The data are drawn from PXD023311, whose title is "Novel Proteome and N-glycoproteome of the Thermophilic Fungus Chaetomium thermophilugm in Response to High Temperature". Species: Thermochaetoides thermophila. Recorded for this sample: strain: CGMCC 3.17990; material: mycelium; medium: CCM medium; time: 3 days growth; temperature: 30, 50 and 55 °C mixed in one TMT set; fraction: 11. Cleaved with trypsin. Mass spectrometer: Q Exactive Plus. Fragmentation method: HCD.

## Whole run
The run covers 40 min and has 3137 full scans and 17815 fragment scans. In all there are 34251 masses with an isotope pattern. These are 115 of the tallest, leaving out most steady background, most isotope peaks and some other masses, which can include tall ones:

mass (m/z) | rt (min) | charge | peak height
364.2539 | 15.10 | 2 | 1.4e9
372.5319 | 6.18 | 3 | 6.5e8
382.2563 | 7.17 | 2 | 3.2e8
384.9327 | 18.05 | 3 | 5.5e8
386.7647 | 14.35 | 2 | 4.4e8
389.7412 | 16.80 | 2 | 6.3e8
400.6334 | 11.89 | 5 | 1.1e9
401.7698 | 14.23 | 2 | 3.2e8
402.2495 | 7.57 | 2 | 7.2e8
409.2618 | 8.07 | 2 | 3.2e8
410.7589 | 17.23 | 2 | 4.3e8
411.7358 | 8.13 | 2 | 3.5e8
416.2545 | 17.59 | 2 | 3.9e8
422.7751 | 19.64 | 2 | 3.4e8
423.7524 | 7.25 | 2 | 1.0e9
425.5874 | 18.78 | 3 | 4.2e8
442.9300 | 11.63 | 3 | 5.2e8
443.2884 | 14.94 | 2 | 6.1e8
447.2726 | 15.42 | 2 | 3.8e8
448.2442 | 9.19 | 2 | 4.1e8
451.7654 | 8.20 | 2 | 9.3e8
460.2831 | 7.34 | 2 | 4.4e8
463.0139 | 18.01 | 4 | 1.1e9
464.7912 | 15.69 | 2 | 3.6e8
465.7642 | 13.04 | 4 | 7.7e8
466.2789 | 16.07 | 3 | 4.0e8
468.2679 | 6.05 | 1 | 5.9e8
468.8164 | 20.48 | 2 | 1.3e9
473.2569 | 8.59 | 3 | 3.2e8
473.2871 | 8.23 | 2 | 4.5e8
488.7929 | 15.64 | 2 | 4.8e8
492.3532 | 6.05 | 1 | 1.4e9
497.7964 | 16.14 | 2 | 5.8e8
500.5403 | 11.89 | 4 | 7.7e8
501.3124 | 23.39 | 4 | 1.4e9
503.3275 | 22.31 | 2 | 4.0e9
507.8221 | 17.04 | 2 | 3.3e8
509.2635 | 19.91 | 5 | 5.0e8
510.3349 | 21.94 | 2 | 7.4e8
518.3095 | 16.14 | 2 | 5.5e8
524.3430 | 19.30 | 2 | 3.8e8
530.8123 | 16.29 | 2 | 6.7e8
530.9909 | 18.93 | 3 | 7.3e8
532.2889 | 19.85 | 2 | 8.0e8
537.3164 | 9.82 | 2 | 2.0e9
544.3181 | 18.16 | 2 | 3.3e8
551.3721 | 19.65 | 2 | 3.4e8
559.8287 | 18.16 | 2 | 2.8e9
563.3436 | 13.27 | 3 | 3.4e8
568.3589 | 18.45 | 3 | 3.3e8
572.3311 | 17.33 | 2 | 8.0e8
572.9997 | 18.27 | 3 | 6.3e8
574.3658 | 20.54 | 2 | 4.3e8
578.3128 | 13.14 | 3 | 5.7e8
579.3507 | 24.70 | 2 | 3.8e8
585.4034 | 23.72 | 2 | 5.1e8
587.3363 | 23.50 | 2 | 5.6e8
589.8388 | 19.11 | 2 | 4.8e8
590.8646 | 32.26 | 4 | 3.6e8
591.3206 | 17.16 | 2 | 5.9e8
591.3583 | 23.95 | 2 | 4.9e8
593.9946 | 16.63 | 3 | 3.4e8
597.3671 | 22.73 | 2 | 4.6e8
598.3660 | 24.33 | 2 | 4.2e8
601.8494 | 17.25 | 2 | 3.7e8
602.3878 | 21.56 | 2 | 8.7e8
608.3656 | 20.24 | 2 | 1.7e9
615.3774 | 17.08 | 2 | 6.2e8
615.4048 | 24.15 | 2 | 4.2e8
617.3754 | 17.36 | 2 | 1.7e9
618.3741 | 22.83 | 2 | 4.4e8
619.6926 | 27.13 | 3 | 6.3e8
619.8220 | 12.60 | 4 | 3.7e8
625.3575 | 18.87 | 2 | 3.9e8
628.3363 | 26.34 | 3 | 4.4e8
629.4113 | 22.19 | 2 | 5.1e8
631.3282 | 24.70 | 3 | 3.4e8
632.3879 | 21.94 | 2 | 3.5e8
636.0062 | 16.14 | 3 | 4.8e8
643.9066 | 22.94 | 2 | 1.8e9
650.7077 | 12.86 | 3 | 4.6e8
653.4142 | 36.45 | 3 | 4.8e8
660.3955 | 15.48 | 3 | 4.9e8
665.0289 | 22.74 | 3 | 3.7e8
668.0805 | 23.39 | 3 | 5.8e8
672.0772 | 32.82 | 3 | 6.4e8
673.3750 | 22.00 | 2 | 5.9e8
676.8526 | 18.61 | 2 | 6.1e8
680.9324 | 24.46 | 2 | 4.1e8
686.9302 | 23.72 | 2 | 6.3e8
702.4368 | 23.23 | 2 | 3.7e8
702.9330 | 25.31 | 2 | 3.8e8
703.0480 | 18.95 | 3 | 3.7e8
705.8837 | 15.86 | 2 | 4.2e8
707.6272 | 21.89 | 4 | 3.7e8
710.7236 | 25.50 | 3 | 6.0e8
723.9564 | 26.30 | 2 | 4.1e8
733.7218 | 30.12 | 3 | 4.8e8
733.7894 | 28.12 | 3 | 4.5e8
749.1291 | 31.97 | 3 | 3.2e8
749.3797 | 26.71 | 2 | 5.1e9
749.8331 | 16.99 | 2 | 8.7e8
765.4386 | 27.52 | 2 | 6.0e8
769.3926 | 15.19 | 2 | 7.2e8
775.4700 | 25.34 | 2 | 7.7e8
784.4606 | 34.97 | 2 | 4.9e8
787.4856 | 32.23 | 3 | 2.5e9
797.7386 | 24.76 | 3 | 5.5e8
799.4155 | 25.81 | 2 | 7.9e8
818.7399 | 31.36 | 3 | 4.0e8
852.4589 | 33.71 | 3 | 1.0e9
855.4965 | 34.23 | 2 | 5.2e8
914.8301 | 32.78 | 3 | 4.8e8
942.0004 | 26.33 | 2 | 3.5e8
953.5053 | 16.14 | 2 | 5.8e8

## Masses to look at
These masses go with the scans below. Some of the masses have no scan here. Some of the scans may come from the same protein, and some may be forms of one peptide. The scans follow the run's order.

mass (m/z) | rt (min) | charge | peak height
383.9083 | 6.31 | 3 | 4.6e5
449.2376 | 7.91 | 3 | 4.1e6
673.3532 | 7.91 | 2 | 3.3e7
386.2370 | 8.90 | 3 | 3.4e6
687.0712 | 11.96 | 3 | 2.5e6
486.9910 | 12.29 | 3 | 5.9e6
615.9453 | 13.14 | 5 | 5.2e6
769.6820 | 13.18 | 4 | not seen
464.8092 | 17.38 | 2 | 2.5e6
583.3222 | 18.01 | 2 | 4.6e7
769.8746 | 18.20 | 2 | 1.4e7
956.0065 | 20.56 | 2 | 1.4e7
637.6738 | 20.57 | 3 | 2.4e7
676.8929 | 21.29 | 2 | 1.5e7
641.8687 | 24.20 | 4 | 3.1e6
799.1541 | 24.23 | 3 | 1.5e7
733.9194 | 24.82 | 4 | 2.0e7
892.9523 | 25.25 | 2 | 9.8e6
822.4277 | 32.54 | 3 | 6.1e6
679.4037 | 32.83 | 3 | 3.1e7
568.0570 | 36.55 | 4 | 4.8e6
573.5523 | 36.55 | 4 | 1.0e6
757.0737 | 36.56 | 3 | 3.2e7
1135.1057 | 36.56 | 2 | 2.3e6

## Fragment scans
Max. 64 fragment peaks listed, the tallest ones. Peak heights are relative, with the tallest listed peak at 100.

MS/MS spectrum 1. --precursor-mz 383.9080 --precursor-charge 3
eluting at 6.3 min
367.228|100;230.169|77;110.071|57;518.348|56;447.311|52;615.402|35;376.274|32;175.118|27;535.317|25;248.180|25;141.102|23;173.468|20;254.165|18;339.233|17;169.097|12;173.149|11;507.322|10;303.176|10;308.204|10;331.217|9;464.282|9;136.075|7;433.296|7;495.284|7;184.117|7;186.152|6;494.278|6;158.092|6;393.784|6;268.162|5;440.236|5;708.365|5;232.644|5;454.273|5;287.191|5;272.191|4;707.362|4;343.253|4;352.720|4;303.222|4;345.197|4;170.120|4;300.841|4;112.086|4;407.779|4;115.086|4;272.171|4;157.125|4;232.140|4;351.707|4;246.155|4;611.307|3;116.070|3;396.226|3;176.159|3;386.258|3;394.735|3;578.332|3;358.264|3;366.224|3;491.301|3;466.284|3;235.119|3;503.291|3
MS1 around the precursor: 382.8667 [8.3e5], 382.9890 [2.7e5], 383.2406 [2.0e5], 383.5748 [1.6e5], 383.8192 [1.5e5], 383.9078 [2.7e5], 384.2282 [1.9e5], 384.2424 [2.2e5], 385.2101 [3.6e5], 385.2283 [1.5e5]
Top hit: (+229.16)-HPAPAAK(+229.16) [almost certain, 98%]
Peak labels: 367.228: b1, 230.169: cleaved tag, 110.071: immonium H, 518.348: y3, 447.311: y2, 615.402: y4, 376.274: y1, 535.317: b3, 141.102: int PA-CO, 339.233: a1, 169.097: int PA, 507.322: a3, 308.204: y4++, 464.282: b2, 184.117: b1++, 268.162: b3++, 232.644: b2++, 358.264: y1-H2O

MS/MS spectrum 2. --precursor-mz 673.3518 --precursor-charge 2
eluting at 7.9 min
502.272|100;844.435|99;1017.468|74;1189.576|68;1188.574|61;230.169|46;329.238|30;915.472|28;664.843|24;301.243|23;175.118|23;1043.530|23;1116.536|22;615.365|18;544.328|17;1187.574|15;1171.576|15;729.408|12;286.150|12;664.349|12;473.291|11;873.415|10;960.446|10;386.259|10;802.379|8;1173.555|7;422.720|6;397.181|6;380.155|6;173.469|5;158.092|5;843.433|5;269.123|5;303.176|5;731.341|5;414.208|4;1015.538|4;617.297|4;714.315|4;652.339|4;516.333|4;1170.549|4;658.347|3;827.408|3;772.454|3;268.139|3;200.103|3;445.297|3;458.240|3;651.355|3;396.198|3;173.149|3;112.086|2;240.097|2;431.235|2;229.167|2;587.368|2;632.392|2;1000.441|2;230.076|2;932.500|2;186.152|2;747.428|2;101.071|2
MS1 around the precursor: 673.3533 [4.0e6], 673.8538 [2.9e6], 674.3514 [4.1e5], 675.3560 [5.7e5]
Top hit: (+229.16)-VGSAANDAQQR [almost certain, 99%]
Peak labels: 502.272: y4, 844.435: b7, 1017.468: y10, 230.169: cleaved tag, 329.238: b1, 915.472: b8, 664.843: p-NH3++, 301.243: a1, 175.118: y1, 1043.530: b9, 615.365: b5, 544.328: b4, 729.408: b6, 286.150: y2-NH3, 664.349: p-H2O++, 473.291: b3, 873.415: y8, 960.446: y9, 386.259: b2, 802.379: y7, 158.092: y1-NH3, 303.176: y2, 731.341: y6, 414.208: y3-NH3, 1015.538: a9, 617.297: y5, 714.315: y6-NH3, 516.333: a4, 827.408: b7-NH3, 200.103: int AQ, 445.297: a3, 112.086: immonium R-NH3, 431.235: y3, 587.368: a5, 1000.441: y10-NH3, 230.076: int ND, 101.071: immonium Q

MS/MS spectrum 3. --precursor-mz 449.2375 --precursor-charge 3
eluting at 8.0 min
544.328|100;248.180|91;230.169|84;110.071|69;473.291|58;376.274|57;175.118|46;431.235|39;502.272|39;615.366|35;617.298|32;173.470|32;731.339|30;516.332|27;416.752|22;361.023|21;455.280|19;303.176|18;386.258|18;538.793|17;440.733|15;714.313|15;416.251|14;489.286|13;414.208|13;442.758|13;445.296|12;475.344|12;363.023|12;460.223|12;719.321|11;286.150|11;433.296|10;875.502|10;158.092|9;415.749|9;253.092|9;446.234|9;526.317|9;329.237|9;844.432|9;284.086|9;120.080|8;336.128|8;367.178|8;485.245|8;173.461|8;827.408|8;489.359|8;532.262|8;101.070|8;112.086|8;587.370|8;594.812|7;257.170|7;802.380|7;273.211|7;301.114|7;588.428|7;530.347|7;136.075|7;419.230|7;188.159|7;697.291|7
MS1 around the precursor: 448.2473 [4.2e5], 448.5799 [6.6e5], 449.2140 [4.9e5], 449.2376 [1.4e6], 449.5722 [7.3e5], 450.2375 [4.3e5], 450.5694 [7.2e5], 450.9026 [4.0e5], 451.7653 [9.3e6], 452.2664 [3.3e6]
Same neutral mass as scan 2, at another charge and at about the same time. Shared peaks include scan 2's b7, y1, y2, y3, y4, y5, y6 and y7.
Top hit: (+229.16)-VGSAANDAQQR [almost certain, 99%]
Peak labels: 544.328: b4, 230.169: cleaved tag, 473.291: b3, 175.118: y1, 431.235: y3, 502.272: y4, 615.366: b5, 617.298: y5, 731.339: y6, 516.332: a4, 455.280: b3-H2O, 303.176: y2, 386.258: b2, 714.313: y6-NH3, 414.208: y3-NH3, 445.296: a3, 286.150: y2-NH3, 158.092: y1-NH3, 526.317: b4-H2O, 329.237: b1, 844.432: b7, 485.245: y4-NH3, 827.408: b7-NH3, 101.070: immonium Q, 112.086: immonium R-NH3, 587.370: a5, 802.380: y7, 301.114: int AND

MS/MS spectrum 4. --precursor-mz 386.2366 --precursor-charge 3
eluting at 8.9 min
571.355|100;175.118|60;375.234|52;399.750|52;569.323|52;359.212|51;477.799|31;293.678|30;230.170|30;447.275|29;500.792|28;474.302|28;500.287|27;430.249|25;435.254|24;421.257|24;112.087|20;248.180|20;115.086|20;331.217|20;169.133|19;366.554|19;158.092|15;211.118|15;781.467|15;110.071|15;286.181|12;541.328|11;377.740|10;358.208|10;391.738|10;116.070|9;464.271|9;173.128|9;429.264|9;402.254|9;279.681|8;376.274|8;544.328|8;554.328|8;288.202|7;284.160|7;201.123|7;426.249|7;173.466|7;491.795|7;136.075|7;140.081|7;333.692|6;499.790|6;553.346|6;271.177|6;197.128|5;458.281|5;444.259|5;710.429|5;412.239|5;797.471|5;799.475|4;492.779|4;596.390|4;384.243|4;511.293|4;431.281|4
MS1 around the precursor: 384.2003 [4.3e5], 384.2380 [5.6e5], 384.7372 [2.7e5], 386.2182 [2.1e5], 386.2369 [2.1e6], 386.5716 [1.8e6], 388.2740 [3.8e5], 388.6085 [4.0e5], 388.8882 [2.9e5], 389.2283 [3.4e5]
Top hit: (+229.16)-EARPVSLR [almost certain, 99%]
Peak labels: 571.355: y5, 175.118: y1, 375.234: y3, 399.750: y7++, 569.323: b3-NH3, 359.212: b1, 293.678: b3++, 230.170: cleaved tag, 474.302: y4, 430.249: b2, 435.254: b6++, 112.087: immonium R-NH3, 331.217: a1, 169.133: int PV-CO, 158.092: y1-NH3, 781.467: y7-NH3, 286.181: y5++, 358.208: y3-NH3, 391.738: b5++, 173.128: int SL-CO, 402.254: a2, 554.328: y5-NH3, 288.202: y2, 284.160: int PVS, 201.123: int SL, 426.249: b6-H2O++, 491.795: b7++, 333.692: b4-NH3++, 553.346: y5-H2O, 271.177: y2-NH3, 197.128: int PV, 710.429: y6-NH3, 412.239: b2-H2O

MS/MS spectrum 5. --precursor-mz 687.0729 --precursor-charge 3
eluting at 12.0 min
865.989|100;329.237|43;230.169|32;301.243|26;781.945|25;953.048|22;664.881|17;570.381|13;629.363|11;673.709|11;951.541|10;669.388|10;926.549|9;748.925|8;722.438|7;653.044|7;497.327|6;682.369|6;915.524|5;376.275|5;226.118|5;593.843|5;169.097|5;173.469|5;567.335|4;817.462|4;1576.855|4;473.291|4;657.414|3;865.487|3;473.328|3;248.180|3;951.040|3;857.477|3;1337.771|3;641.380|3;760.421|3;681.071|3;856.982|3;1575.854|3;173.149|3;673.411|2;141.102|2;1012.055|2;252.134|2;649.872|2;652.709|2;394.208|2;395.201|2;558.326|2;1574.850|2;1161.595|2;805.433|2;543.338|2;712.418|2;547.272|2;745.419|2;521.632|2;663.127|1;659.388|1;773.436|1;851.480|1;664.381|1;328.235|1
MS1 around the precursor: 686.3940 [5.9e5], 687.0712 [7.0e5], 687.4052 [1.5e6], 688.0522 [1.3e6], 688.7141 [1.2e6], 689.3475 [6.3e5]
Top hit: (+229.16)-VPAPQPASRPTASPPK(+229.16) [almost certain, 99%]
Peak labels: 865.989: y15++, 329.237: b1, 230.169: cleaved tag, 301.243: a1, 781.945: y13++, 570.381: y3, 669.388: y11++, 926.549: y7, 722.438: b5, 497.327: b3, 376.275: y1, 226.118: int PQ, 169.097: int PA, 567.335: b9++, 817.462: y14++, 657.414: y4, 473.328: y2, 857.477: y15-NH3++, 1337.771: y11, 681.071: p-H2O+++, 856.982: y15-H2O++, 141.102: int PA-CO, 394.208: int PAPQ, 558.326: b9-H2O++, 745.419: b13++, 521.632: y13+++, 773.436: y13-NH3++

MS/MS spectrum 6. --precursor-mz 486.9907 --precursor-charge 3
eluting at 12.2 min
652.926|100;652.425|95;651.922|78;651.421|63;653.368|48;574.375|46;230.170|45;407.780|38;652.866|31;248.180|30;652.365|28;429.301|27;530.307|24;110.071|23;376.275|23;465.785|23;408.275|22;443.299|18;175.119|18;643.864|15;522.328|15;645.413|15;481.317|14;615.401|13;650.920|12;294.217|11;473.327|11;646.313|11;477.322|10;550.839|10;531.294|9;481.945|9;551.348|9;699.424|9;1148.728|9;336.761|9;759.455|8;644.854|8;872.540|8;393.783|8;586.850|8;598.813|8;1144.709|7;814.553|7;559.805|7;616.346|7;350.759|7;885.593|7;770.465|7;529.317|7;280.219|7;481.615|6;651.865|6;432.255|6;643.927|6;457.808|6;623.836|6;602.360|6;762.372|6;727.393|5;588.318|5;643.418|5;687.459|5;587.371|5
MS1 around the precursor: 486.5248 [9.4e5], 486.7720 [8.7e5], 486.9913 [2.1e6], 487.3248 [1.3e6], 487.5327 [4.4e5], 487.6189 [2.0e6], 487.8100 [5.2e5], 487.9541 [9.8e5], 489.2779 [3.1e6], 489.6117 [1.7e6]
Top hit: (+229.16)-K(+229.16)LNAPTK(+229.16) [almost certain, 99%]
Peak labels: 574.375: y3, 230.170: cleaved tag, 407.780: b3++, 376.275: y1, 443.299: b4++, 645.413: y4, 481.317: p-NH3+++, 294.217: b1++, 477.322: y2, 759.455: y5, 872.540: y6, 814.553: b3, 350.759: b2++, 885.593: b4

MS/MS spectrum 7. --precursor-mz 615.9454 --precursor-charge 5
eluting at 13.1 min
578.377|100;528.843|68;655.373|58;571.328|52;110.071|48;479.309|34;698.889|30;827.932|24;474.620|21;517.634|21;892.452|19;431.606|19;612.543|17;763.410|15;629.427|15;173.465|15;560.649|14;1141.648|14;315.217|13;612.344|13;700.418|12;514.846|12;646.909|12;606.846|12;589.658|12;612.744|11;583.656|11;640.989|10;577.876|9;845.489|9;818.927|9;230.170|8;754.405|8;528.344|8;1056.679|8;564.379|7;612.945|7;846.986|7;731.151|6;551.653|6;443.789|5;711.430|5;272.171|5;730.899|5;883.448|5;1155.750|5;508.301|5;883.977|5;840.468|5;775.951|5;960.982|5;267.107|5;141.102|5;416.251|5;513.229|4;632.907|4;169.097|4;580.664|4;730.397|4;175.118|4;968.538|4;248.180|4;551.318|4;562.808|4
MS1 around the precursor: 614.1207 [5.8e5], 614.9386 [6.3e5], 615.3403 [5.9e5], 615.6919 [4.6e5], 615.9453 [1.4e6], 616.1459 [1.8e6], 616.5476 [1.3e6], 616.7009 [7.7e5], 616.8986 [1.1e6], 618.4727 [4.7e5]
Top hit: (+229.16)-GK(+229.16)ELAVVHEEESPAPAQTDK(+229.16)PR [almost certain, 99%]
Peak labels: 578.377: b7++, 528.843: b6++, 655.373: y10++, 571.328: y8++, 110.071: immonium H, 479.309: b5++, 698.889: y11++, 827.932: y13++, 474.620: b9+++, 517.634: b10+++, 892.452: y14++, 431.606: b8+++, 612.543: p-NH3^5, 763.410: y12++, 629.427: y3, 560.649: b11+++, 1141.648: y8, 315.217: y3++, 612.344: p-H2O^5, 646.909: b8++, 606.846: y9++, 589.658: b12+++, 612.744: p-NH3^5 13C, 640.989: y15+++, 818.927: y13-H2O++, 230.170: cleaved tag, 754.405: y12-H2O++, 1056.679: b6, 612.945: p-NH3^5 13C2, 443.789: b4++, 711.430: b9++, 272.171: y2, 883.448: y14-H2O++, 1155.750: b7, 883.977: b12++, 840.468: b11++, 775.951: b10++, 960.982: y15++, 267.107: int HE, 141.102: int PA-CO, 513.229: int PAQTD, 169.097: int PA, 175.118: y1

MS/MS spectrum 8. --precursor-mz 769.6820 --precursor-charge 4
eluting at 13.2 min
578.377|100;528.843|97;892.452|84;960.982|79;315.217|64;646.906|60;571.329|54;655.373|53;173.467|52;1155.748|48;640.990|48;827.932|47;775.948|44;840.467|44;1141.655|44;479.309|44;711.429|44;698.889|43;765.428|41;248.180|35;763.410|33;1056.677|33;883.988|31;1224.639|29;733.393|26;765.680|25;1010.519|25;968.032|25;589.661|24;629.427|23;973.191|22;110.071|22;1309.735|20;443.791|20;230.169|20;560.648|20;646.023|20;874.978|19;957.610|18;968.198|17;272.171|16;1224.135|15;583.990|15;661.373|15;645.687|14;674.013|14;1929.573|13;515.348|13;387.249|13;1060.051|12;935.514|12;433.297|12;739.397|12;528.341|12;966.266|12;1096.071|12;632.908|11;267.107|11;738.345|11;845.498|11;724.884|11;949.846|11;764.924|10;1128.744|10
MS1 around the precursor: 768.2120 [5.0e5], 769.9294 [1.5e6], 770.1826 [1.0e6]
The same neutral mass as scan 7, at another charge and at about the same time. Recurring here: that scan's y8++, y10++, y11++, y12++, y13++, y14++, y15++ and y15+++.
Top hit: (+229.16)-GK(+229.16)ELAVVHEEESPAPAQTDK(+229.16)PR [almost certain, 99%]
Peak labels: 578.377: b7++, 528.843: b6++, 892.452: y14++, 960.982: y15++, 315.217: y3++, 646.906: b8++, 571.329: y8++, 655.373: y10++, 1155.748: b7, 640.990: y15+++, 827.932: y13++, 775.948: b10++, 840.467: b11++, 1141.655: y8, 479.309: b5++, 711.429: b9++, 698.889: y11++, 765.428: p-NH3++++, 763.410: y12++, 1056.677: b6, 883.988: b12++, 1224.639: b19++ 13C, 765.680: p-NH3++++ 13C, 1010.519: y16++, 968.032: b14++, 589.661: b12+++, 629.427: y3, 110.071: immonium H, 1309.735: y10, 443.791: b4++, 230.169: cleaved tag, 560.648: b11+++, 646.023: b14+++ 13C, 874.978: b12-H2O++, 957.610: b5, 272.171: y2, 1224.135: b19++, 645.687: b14+++, 674.013: y16+++, 387.249: b3++, 1060.051: y17++, 935.514: b20+++, 267.107: int HE, 845.498: y5

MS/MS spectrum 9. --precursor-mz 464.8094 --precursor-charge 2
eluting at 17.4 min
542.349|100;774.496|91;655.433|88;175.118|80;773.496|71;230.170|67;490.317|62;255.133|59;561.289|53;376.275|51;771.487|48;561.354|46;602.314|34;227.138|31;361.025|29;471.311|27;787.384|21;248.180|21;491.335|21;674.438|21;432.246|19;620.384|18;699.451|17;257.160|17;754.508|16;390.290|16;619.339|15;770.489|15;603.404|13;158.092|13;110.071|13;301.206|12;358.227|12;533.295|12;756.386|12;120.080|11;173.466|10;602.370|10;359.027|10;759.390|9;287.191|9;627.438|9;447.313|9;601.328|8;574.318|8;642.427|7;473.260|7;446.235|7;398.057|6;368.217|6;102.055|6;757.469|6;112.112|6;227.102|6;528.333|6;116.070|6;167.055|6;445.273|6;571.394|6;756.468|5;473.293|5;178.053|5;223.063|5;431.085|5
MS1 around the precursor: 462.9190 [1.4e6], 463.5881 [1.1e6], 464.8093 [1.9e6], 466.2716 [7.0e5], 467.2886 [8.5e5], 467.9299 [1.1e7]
Top hit: (+229.16)-GAIALVR [almost certain, 98%]
Peak labels: 542.349: b4, 655.433: b5, 175.118: y1, 230.170: cleaved tag, 471.311: b3, 257.160: y2-NH3, 754.508: b6, 158.092: y1-NH3, 358.227: b2, 287.191: b1, 627.438: a5, 642.427: y6, 571.394: y5

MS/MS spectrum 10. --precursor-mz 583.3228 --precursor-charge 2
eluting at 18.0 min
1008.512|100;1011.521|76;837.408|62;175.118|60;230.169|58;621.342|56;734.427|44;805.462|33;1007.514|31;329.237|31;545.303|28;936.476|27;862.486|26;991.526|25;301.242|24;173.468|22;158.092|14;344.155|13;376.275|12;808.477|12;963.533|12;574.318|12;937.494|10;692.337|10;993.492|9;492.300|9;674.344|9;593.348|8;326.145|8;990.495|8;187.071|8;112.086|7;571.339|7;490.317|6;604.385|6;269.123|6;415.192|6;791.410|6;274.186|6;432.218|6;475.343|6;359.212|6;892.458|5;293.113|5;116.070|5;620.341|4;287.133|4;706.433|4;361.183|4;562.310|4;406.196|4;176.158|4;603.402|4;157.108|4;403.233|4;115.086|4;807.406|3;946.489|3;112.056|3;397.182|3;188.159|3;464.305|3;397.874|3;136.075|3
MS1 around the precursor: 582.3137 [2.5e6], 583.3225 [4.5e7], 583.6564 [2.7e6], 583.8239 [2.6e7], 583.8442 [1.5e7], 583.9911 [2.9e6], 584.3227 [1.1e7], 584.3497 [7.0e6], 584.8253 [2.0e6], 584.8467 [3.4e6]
Top hit: (+229.16)-VYELAGER [almost certain, 99%]
Peak labels: 837.408: y7, 175.118: y1, 230.169: cleaved tag, 621.342: b3, 734.427: b4, 805.462: b5, 329.237: b1, 545.303: y5, 862.486: b6, 991.526: b7, 301.242: a1, 158.092: y1-NH3, 344.155: y3-NH3, 963.533: a7, 574.318: p-H2O++, 492.300: b2, 674.344: y6, 593.348: a3, 187.071: int GE, 112.086: immonium R-NH3, 415.192: y4-NH3, 432.218: y4, 293.113: int YE, 287.133: y2-NH3, 706.433: a4, 361.183: y3, 406.196: int YEL, 157.108: y1-H2O, 464.305: a2, 136.075: immonium Y

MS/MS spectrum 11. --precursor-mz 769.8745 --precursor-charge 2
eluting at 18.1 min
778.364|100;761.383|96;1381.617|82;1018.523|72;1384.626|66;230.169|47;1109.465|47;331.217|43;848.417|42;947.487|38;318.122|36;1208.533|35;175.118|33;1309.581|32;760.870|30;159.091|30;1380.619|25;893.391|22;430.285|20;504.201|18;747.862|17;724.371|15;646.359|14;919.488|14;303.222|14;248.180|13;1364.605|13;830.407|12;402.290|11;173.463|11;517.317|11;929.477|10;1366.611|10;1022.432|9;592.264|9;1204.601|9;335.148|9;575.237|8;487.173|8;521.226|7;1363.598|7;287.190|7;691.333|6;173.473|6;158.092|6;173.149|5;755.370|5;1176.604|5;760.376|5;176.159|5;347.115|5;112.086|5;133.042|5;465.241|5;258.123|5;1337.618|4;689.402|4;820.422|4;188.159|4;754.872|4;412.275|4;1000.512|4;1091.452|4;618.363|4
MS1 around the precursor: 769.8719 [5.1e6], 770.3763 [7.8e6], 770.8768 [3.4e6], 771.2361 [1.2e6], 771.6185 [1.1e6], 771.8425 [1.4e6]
Top hit: (+229.16)-TVSEDSVAWC(+57.02)R [almost certain, 99%]
Peak labels: 778.364: y6, 761.383: b5, 1018.523: b8, 230.169: cleaved tag, 1109.465: y9, 331.217: b1, 848.417: b6, 947.487: b7, 318.122: y2-NH3, 1208.533: y10, 175.118: y1, 760.870: p-H2O++, 159.091: immonium W, 893.391: y7, 430.285: b2, 504.201: y3-NH3, 646.359: b4, 919.488: a7, 303.222: a1, 830.407: b6-H2O, 402.290: a2, 517.317: b3, 929.477: b7-H2O, 1022.432: y8, 592.264: y4, 1204.601: b9, 335.148: y2, 575.237: y4-NH3, 521.226: y3, 691.333: y5, 158.092: y1-NH3, 1176.604: a9, 347.115: int WC(+57.02), 112.086: immonium R-NH3, 133.042: immonium C(cam), 258.123: int AW, 820.422: a6, 412.275: b2-H2O, 1000.512: b8-H2O, 1091.452: y9-H2O, 618.363: a4

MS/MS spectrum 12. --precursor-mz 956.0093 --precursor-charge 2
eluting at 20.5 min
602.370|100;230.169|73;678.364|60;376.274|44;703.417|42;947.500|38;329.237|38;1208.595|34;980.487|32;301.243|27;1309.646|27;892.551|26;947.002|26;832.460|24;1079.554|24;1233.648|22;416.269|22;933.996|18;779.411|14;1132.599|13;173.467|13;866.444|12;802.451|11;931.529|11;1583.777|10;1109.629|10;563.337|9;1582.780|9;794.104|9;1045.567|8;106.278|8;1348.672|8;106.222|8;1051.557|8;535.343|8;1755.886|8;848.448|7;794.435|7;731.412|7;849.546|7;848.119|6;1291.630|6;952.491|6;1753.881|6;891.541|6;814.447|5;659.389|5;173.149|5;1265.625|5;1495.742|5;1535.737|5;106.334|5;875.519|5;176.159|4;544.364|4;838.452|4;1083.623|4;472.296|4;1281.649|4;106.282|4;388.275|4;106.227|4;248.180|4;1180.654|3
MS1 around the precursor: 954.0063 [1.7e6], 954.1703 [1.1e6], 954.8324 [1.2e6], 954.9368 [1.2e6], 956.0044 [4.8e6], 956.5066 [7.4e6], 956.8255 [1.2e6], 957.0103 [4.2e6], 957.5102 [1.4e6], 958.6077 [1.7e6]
Top hit: (+229.16)-VSFDTSNVETPEK(+229.16) [almost certain, 99%]
Peak labels: 602.370: y3, 230.169: cleaved tag, 678.364: b4, 376.274: y1, 703.417: y4, 947.500: p-NH3++, 329.237: b1, 1208.595: b9, 980.487: b7, 301.243: a1, 1309.646: b10, 947.002: p-H2O++, 832.460: y5, 1079.554: b8, 1233.648: y9, 416.269: b2, 779.411: b5, 1132.599: y8, 866.444: b6, 931.529: y6, 1583.777: y12 13C, 563.337: b3, 1582.780: y12, 1045.567: y7, 1348.672: y10, 1051.557: a8, 535.343: a3, 1291.630: b10-H2O, 952.491: a7, 814.447: y5-H2O, 1495.742: y11, 1535.737: b12, 838.452: a6, 1281.649: a10, 388.275: a2

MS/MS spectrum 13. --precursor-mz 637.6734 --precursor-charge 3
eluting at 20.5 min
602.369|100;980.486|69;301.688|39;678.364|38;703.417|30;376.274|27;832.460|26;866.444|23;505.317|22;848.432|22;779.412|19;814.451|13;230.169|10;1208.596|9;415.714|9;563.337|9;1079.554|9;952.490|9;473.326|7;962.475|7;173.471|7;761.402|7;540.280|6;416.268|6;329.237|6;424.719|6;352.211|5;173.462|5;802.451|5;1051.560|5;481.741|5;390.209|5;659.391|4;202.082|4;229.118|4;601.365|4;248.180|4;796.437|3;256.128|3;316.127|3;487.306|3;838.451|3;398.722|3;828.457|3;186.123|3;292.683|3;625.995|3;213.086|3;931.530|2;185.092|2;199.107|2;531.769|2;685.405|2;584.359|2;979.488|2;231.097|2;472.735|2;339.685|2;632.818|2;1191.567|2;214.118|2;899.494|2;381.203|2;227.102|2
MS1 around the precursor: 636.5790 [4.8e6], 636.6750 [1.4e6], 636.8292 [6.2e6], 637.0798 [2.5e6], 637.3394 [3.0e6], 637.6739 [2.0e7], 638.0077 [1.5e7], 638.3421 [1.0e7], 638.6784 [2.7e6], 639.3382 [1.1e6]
Same neutral mass as scan 12, in a different charge state and at about the same time. Shared peaks include scan 12's b7, b8, b9, y1, y3, y4, y5 and y6.
Top hit: (+229.16)-VSFDTSNVETPEK(+229.16) [almost certain, 99%]
Peak labels: 602.369: y3, 980.486: b7, 301.688: y3++, 678.364: b4, 703.417: y4, 376.274: y1, 832.460: y5, 866.444: b6, 505.317: y2, 848.432: b6-H2O, 779.412: b5, 814.451: y5-H2O, 230.169: cleaved tag, 1208.596: b9, 563.337: b3, 1079.554: b8, 952.490: a7, 962.475: b7-H2O, 761.402: b5-H2O, 416.268: b2, 329.237: b1, 352.211: y4++, 1051.560: a8, 202.082: int SN, 229.118: int VE, 487.306: y2-H2O, 838.451: a6, 186.123: int NV-CO, 292.683: y3-H2O++, 213.086: int ET-H2O, 931.530: y6, 199.107: int TP, 685.405: y4-H2O, 584.359: y3-H2O, 231.097: int ET, 1191.567: b9-NH3, 214.118: int NV, 227.102: int PE

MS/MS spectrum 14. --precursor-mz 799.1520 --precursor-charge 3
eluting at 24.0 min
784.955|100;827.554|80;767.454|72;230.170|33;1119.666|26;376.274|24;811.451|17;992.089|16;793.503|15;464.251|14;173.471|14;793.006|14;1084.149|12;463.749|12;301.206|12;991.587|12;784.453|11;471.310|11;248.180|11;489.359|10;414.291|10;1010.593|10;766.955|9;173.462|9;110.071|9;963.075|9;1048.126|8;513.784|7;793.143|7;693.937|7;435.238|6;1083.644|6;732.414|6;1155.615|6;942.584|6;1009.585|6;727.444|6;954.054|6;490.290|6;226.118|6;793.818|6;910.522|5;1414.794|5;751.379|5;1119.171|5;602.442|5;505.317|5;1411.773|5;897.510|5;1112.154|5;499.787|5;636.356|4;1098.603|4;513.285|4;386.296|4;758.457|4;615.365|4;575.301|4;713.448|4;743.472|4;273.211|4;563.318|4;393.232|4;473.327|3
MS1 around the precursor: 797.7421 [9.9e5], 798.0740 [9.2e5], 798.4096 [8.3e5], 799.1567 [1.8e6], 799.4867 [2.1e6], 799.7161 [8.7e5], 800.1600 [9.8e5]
Top hit: (+229.16)-ALGPQDVVSK(+229.16)DPQLLK(+229.16) [almost certain, 99%]
Peak labels: 784.955: b11++, 827.554: y5, 230.170: cleaved tag, 376.274: y1, 811.451: b6, 992.089: y14++ 13C, 793.503: y10++ 13C, 793.006: y10++, 301.206: b1, 991.587: y14++, 471.310: b3, 489.359: y2, 414.291: b2, 1010.593: b15++, 963.075: y13++, 1048.126: y15++, 793.143: p-H2O+++, 693.937: y8++, 942.584: y6, 1009.585: b8, 727.444: b10++, 954.054: b14++, 226.118: int PQ, 910.522: b7, 602.442: y3, 897.510: b13++, 386.296: a2, 743.472: y9++, 273.211: a1

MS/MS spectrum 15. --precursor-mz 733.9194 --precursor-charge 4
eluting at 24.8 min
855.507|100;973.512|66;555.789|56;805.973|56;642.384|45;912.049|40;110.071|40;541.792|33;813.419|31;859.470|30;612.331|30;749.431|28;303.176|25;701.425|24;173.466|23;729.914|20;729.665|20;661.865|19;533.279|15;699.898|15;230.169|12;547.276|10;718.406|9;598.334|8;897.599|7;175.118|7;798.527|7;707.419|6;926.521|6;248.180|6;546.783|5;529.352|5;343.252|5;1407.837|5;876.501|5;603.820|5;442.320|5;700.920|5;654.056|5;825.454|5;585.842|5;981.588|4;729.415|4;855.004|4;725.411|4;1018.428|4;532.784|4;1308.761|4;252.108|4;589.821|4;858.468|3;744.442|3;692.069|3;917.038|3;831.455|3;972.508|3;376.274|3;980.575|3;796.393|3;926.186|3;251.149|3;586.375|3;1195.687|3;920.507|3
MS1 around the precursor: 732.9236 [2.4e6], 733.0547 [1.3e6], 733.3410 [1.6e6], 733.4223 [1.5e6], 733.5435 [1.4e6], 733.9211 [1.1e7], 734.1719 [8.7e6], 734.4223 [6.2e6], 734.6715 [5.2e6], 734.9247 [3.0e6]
Top hit: (+229.16)-IVSGGTDNHLVLVDLK(+229.16)PQGIDGAR [almost certain, 99%]
Peak labels: 855.507: y14++, 973.512: b8, 555.789: b9++, 805.973: y13++, 642.384: y10++, 912.049: y15++, 110.071: immonium H, 813.419: y8, 859.470: b7, 612.331: b10++, 749.431: y12++, 303.176: y3, 729.914: p-NH3++++ 13C, 729.665: p-NH3++++, 661.865: b11++, 699.898: y11++, 230.169: cleaved tag, 547.276: b9-NH3++, 718.406: b12++, 175.118: y1, 707.419: b16+++, 546.783: b9-H2O++, 529.352: b3, 343.252: b1, 603.820: b10-NH3++, 442.320: b2, 654.056: y16+++, 825.454: b14++, 585.842: y9++, 729.415: p-H2O++++, 252.108: int NH, 744.442: b6, 692.069: y17+++, 980.575: y16++, 796.393: y8-NH3, 251.149: int HL, 586.375: b4

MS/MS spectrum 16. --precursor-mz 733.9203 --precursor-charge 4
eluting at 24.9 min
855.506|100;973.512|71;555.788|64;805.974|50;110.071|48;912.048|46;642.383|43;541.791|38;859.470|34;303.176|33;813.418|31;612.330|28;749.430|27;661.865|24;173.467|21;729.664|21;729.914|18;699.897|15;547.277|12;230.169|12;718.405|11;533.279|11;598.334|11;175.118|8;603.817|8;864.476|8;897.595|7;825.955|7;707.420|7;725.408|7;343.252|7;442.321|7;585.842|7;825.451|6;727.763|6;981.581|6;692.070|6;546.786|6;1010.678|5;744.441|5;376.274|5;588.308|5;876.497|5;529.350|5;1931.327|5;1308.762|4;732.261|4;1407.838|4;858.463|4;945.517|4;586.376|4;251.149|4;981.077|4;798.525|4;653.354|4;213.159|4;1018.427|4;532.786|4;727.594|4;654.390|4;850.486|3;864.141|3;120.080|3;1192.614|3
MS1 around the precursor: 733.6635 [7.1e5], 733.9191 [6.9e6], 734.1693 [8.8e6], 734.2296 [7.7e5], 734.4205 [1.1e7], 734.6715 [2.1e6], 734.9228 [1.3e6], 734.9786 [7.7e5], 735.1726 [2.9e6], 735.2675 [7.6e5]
The same precursor as scan 15 and at about the same time. Recurring here: that scan's y9++, y10++, y11++, y12++, y13++, y14++, y15++ and y17+++.
Top hit: (+229.16)-IVSGGTDNHLVLVDLK(+229.16)PQGIDGAR [almost certain, 99%]
Peak labels: 855.506: y14++, 973.512: b8, 555.788: b9++, 805.974: y13++, 110.071: immonium H, 912.048: y15++, 642.383: y10++, 859.470: b7, 303.176: y3, 813.418: y8, 612.330: b10++, 749.430: y12++, 661.865: b11++, 729.664: p-NH3++++, 729.914: p-NH3++++ 13C, 699.897: y11++, 547.277: b9-NH3++, 230.169: cleaved tag, 718.405: b12++, 175.118: y1, 603.817: b10-NH3++, 864.476: y23+++ 13C, 825.955: b14++ 13C, 707.420: b16+++, 343.252: b1, 442.321: b2, 585.842: y9++, 825.451: b14++, 692.070: y17+++, 546.786: b9-H2O++, 744.441: b6, 588.308: y6, 529.350: b3, 945.517: a8, 586.376: b4, 251.149: int HL, 653.354: b11-NH3++, 213.159: int LV, 864.141: y23+++

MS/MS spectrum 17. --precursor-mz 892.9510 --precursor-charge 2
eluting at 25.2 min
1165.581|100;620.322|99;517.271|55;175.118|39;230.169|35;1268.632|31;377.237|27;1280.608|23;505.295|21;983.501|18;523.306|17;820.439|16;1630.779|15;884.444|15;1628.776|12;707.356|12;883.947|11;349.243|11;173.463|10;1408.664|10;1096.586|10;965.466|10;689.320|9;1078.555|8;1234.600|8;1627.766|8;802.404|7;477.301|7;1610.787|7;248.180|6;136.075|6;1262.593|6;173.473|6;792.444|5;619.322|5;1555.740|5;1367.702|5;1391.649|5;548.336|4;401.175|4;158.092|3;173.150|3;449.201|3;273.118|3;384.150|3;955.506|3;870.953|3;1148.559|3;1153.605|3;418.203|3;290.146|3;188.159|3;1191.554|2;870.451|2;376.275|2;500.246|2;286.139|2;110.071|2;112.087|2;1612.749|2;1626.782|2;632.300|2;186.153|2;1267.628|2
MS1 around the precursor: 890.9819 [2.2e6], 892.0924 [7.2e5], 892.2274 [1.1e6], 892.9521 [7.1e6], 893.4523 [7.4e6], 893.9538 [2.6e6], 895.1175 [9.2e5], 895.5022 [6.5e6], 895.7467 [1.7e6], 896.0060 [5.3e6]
Top hit: (+229.16)-FQN(+0.98)SIYLGDVQDR [almost certain, 99%]
Peak labels: 1165.581: y10, 620.322: b3, 517.271: y4, 175.118: y1, 230.169: cleaved tag, 1268.632: b9, 377.237: b1, 1280.608: y11, 505.295: b2, 983.501: b6, 820.439: b5, 884.444: p-NH3++, 707.356: b4, 883.947: p-H2O++, 349.243: a1, 1408.664: y12, 1096.586: b7, 965.466: y8, 689.320: y6, 1078.555: y9, 802.404: y7, 477.301: a2, 1610.787: b12, 136.075: immonium Y, 1262.593: y11-H2O, 792.444: a5, 1367.702: b10, 1391.649: y12-NH3, 401.175: y3-NH3, 158.092: y1-NH3, 449.201: int YLGD, 273.118: y2-NH3, 955.506: a6, 1148.559: y10-NH3, 1153.605: b8, 418.203: y3, 290.146: y2, 500.246: y4-NH3, 286.139: int LGD, 112.087: immonium R-NH3, 632.300: y5

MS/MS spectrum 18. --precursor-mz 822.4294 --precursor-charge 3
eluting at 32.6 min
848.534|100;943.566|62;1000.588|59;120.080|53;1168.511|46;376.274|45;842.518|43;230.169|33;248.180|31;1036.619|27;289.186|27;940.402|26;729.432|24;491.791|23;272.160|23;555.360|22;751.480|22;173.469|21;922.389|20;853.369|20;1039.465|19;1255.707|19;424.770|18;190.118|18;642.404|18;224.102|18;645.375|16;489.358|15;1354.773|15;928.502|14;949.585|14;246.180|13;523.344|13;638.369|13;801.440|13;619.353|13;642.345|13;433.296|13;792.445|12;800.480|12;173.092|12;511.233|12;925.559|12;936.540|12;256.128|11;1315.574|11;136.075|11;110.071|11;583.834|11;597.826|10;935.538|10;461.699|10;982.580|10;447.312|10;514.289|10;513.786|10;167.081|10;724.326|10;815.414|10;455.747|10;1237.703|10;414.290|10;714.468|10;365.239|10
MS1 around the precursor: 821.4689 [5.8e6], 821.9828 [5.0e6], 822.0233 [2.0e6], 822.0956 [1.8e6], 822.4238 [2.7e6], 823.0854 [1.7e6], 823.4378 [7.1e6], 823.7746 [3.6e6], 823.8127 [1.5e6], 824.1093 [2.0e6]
Top hit: (+229.16)-YNGC(+57.02)ESVEFLSTPPVPGLLR selected as M+1 [almost certain, 99%]
Peak labels: 848.534: y8, 120.080: immonium F, 1168.511: b8, 230.169: cleaved tag, 1036.619: y10, 940.402: b6, 555.360: y5, 751.480: y7, 922.389: b6-H2O, 853.369: b5, 1039.465: b7, 424.770: y8++, 949.585: y9, 1315.574: b9, 136.075: immonium Y, 724.326: b4, 365.239: a1

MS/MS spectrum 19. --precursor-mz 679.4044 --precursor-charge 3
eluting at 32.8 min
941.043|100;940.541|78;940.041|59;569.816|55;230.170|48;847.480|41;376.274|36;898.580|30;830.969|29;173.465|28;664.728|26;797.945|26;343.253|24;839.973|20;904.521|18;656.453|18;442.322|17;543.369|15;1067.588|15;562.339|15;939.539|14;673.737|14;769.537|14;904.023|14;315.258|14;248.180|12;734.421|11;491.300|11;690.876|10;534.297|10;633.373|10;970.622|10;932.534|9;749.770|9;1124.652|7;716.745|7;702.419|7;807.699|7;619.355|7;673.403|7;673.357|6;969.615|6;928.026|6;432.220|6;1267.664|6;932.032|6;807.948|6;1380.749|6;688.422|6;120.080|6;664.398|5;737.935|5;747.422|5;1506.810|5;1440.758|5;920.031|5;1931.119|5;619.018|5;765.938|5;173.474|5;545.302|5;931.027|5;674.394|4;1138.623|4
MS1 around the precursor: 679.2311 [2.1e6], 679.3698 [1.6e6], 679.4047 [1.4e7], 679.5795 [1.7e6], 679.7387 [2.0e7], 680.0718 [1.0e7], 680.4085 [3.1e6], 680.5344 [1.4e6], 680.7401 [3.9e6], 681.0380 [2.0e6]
Top hit: no peptide assigned

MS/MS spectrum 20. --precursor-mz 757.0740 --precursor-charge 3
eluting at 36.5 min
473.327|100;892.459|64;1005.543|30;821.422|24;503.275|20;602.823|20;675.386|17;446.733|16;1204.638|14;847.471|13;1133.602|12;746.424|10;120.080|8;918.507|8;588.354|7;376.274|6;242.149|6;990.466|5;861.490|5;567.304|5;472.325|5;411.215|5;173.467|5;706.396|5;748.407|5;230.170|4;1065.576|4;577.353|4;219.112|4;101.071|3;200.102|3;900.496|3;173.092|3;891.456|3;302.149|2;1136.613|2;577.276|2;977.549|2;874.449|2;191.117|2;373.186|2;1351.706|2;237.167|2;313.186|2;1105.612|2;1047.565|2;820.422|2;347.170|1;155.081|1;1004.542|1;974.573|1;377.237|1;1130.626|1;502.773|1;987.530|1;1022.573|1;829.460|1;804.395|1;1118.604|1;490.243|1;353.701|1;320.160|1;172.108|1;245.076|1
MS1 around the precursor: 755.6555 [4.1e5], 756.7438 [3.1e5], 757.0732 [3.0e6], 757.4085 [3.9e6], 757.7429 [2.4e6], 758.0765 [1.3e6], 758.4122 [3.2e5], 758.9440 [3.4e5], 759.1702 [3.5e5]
Top hit: (+229.16)-FSLEDALQAFATASDPK(+229.16) [almost certain, 99%]
Peak labels: 473.327: y2, 892.459: b6, 1005.543: b7, 821.422: b5, 675.386: y4, 1204.638: b9, 847.471: y6, 1133.602: b8, 746.424: y5, 120.080: immonium F, 918.507: y7, 588.354: y3, 376.274: y1, 242.149: int LQ, 706.396: b4, 230.170: cleaved tag, 1065.576: y8, 577.353: b3, 219.112: int AF, 101.071: immonium Q, 200.102: int QA, 900.496: y7-H2O, 173.092: int AT, 302.149: int FAT-H2O, 1136.613: y9, 977.549: a7, 874.449: b6-H2O, 191.117: int AF-CO, 1351.706: b10, 237.167: y2++, 313.186: int ALQ, 1105.612: a8, 1047.565: y8-H2O, 347.170: int QAF, 155.081: int AT-H2O, 377.237: b1, 987.530: b7-H2O, 829.460: y6-H2O, 1118.604: y9-H2O, 320.160: int FAT, 172.108: int QA-CO, 245.076: int ED

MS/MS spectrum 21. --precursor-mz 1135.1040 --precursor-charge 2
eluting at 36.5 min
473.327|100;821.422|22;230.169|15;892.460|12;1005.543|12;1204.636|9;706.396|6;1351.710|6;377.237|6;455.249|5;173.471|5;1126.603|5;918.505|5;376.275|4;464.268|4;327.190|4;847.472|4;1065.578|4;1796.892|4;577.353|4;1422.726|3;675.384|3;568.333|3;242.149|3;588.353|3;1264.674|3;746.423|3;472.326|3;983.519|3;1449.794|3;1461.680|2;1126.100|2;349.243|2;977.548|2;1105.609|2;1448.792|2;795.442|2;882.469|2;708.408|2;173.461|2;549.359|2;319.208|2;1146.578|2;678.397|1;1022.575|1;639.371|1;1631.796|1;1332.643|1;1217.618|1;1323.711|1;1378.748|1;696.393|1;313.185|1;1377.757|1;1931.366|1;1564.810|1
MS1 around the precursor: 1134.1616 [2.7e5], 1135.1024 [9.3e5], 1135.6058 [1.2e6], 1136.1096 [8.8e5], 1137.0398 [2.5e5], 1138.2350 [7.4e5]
The same neutral mass as scan 20, at another charge and at about the same time. The peaks in common include that scan's y1, y2, y3, y4, y5, y6, y7 and y8.
Top hit: (+229.16)-FSLEDALQAFATASDPK(+229.16) [almost certain, 99%]
Peak labels: 473.327: y2, 821.422: b5, 230.169: cleaved tag, 892.460: b6, 1005.543: b7, 1204.636: b9, 706.396: b4, 1351.710: b10, 377.237: b1, 1126.603: p-NH3++, 918.505: y7, 376.275: y1, 464.268: b2, 847.472: y6, 1065.578: y8, 1796.892: b15, 577.353: b3, 675.384: y4, 242.149: int LQ, 588.353: y3, 1264.674: y10, 746.423: y5, 1449.794: y12 13C, 1126.100: p-H2O++, 349.243: a1, 977.548: a7, 1448.792: y12, 549.359: a3, 678.397: a4, 1323.711: a10, 313.185: int ALQ, 1377.757: y11

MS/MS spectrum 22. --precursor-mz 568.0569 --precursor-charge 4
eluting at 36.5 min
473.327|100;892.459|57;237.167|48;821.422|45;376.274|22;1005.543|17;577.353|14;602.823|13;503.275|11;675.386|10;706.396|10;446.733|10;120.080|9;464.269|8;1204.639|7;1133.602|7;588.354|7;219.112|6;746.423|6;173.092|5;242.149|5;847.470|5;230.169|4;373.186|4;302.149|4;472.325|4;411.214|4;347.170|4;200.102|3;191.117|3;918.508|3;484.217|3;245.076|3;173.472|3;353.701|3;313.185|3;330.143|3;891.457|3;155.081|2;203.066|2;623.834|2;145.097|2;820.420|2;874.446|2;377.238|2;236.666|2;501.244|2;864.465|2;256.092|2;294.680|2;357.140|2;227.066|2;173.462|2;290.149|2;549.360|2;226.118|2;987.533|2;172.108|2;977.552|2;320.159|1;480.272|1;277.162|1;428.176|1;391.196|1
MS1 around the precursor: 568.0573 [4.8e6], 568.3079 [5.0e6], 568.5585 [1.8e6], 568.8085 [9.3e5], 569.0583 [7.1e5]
Same neutral mass as scan 20, in a different charge state and at about the same time. Recurring here: that scan's y1, y2, y2++, y3, y4, y5, y6 and y7.
Top hit: (+229.16)-FSLEDALQAFATASDPK(+229.16) [almost certain, 99%]
Peak labels: 473.327: y2, 892.459: b6, 237.167: y2++, 821.422: b5, 376.274: y1, 1005.543: b7, 577.353: b3, 675.386: y4, 706.396: b4, 120.080: immonium F, 464.269: b2, 1204.639: b9, 1133.602: b8, 588.354: y3, 219.112: int AF, 746.423: y5, 173.092: int AT, 242.149: int LQ, 847.470: y6, 230.169: cleaved tag, 302.149: int FAT-H2O, 347.170: int QAF, 200.102: int QA, 191.117: int AF-CO, 918.508: y7, 245.076: int ED, 313.185: int ALQ, 155.081: int AT-H2O, 203.066: int SD, 623.834: y10-H2O++, 145.097: int AT-CO, 874.446: b6-H2O, 377.238: b1, 864.465: a6, 294.680: y3++, 227.066: int ED-H2O, 290.149: int AFA, 549.360: a3, 987.533: b7-H2O, 172.108: int QA-CO, 977.552: a7, 320.159: int FAT, 391.196: int AFAT

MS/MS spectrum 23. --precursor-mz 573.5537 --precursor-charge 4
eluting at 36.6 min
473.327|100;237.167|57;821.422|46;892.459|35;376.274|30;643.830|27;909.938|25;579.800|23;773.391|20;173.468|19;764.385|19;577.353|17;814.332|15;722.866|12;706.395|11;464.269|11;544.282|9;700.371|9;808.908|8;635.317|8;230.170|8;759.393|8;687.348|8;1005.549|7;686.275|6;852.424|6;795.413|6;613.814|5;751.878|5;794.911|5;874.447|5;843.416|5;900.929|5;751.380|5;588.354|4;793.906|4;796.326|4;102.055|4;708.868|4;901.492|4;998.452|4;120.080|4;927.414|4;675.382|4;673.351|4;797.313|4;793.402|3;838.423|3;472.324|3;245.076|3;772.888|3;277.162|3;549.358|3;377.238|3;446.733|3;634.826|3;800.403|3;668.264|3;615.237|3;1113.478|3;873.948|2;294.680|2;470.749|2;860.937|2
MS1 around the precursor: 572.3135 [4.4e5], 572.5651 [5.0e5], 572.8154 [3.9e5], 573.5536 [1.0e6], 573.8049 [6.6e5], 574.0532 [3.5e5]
Top hit: no peptide assigned

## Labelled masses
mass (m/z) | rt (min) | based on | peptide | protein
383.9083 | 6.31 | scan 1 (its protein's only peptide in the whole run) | (+229.16)-HPAPAAK(+229.16) | Uncharacterized protein (G0RZD9) (rests on one peptide)
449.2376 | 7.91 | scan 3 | (+229.16)-VGSAANDAQQR | Serine hydroxymethyltransferase (G0S9T2)
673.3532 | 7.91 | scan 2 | (+229.16)-VGSAANDAQQR | Serine hydroxymethyltransferase (G0S9T2)
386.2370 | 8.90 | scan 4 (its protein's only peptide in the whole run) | (+229.16)-EARPVSLR | Protein-serine/threonine kinase (G0SF91) (rests on one peptide)
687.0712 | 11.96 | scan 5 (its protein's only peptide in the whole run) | (+229.16)-VPAPQPASRPTASPPK(+229.16) | non-specific serine/threonine protein kinase (G0S5N5) (rests on one peptide)
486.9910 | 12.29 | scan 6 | (+229.16)-K(+229.16)LNAPTK(+229.16) | NUP145
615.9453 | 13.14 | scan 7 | (+229.16)-GK(+229.16)ELAVVHEEESPAPAQTDK(+229.16)PR | NUP145
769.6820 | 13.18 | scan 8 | (+229.16)-GK(+229.16)ELAVVHEEESPAPAQTDK(+229.16)PR | NUP145
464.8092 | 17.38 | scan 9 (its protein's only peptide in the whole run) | (+229.16)-GAIALVR | Carboxypeptidase-like protein (G0S708) (rests on one peptide)
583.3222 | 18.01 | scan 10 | (+229.16)-VYELAGER | Carnitine O-acetyltransferase, mitochondrial (G0S646)
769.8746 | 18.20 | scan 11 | (+229.16)-TVSEDSVAWC(+57.02)R | Carnitine O-acetyltransferase, mitochondrial (G0S646)
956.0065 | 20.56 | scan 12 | (+229.16)-VSFDTSNVETPEK(+229.16) | NUP145
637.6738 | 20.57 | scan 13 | (+229.16)-VSFDTSNVETPEK(+229.16) | NUP145
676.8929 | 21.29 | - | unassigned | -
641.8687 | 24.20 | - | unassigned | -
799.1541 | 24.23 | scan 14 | (+229.16)-ALGPQDVVSK(+229.16)DPQLLK(+229.16) | Coatomer subunit alpha (G0SB59)
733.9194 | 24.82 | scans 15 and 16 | (+229.16)-IVSGGTDNHLVLVDLK(+229.16)PQGIDGAR | Serine hydroxymethyltransferase (G0S9T2)
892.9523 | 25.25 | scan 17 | (+229.16)-FQN(+0.98)SIYLGDVQDR | Coatomer subunit alpha (G0SB59)
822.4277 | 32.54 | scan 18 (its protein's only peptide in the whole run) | (+229.16)-YNGC(+57.02)ESVEFLSTPPVPGLLR selected as M+1 | L-arabinitol 4-dehydrogenase (G0SCT3) (rests on one peptide)
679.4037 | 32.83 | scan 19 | unassigned | -
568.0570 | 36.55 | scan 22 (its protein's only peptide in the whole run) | (+229.16)-FSLEDALQAFATASDPK(+229.16) | L-arabinitol 4-dehydrogenase (G0SCT3) (rests on one peptide)
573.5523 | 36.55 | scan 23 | unassigned | -
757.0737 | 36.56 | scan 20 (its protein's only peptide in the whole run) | (+229.16)-FSLEDALQAFATASDPK(+229.16) | L-arabinitol 4-dehydrogenase (G0SCT3) (rests on one peptide)
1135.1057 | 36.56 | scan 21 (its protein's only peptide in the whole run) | (+229.16)-FSLEDALQAFATASDPK(+229.16) | L-arabinitol 4-dehydrogenase (G0SCT3) (rests on one peptide)

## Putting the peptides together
- Scans 2, 3, 15 and 16: 2 peptides of Serine hydroxymethyltransferase (CTHT_0047070, G0S9T2, Chaetomium thermophilum). These scans cover residues 42-52 and 387-410 of its 532 residues.
- Scans 6, 7, 8, 12 and 13: 3 peptides of Nucleoporin NUP145 (NUP145, G0SAK3, Chaetomium thermophilum). These scans cover residues 768-780, 830-851 and 1154-1160 of its 1793 residues.
- Scans 10 and 11: 2 peptides of Carnitine O-acetyltransferase, mitochondrial (CTHT_0034140, G0S646, Chaetomium thermophilum). These scans cover residues 230-237 and 457-467 of its 611 residues.
- Scans 14 and 17: 2 peptides of Coatomer subunit alpha (CTHT_0049000, G0SB59, Chaetomium thermophilum). These scans cover residues 740-752 and 1059-1074 of its 1212 residues.
- Scans 18, 20, 21 and 22: 2 peptides of L-arabinitol 4-dehydrogenase (CTHT_0058340, G0SCT3, Chaetomium thermophilum). These scans cover residues 135-154 and 353-369 of its 381 residues.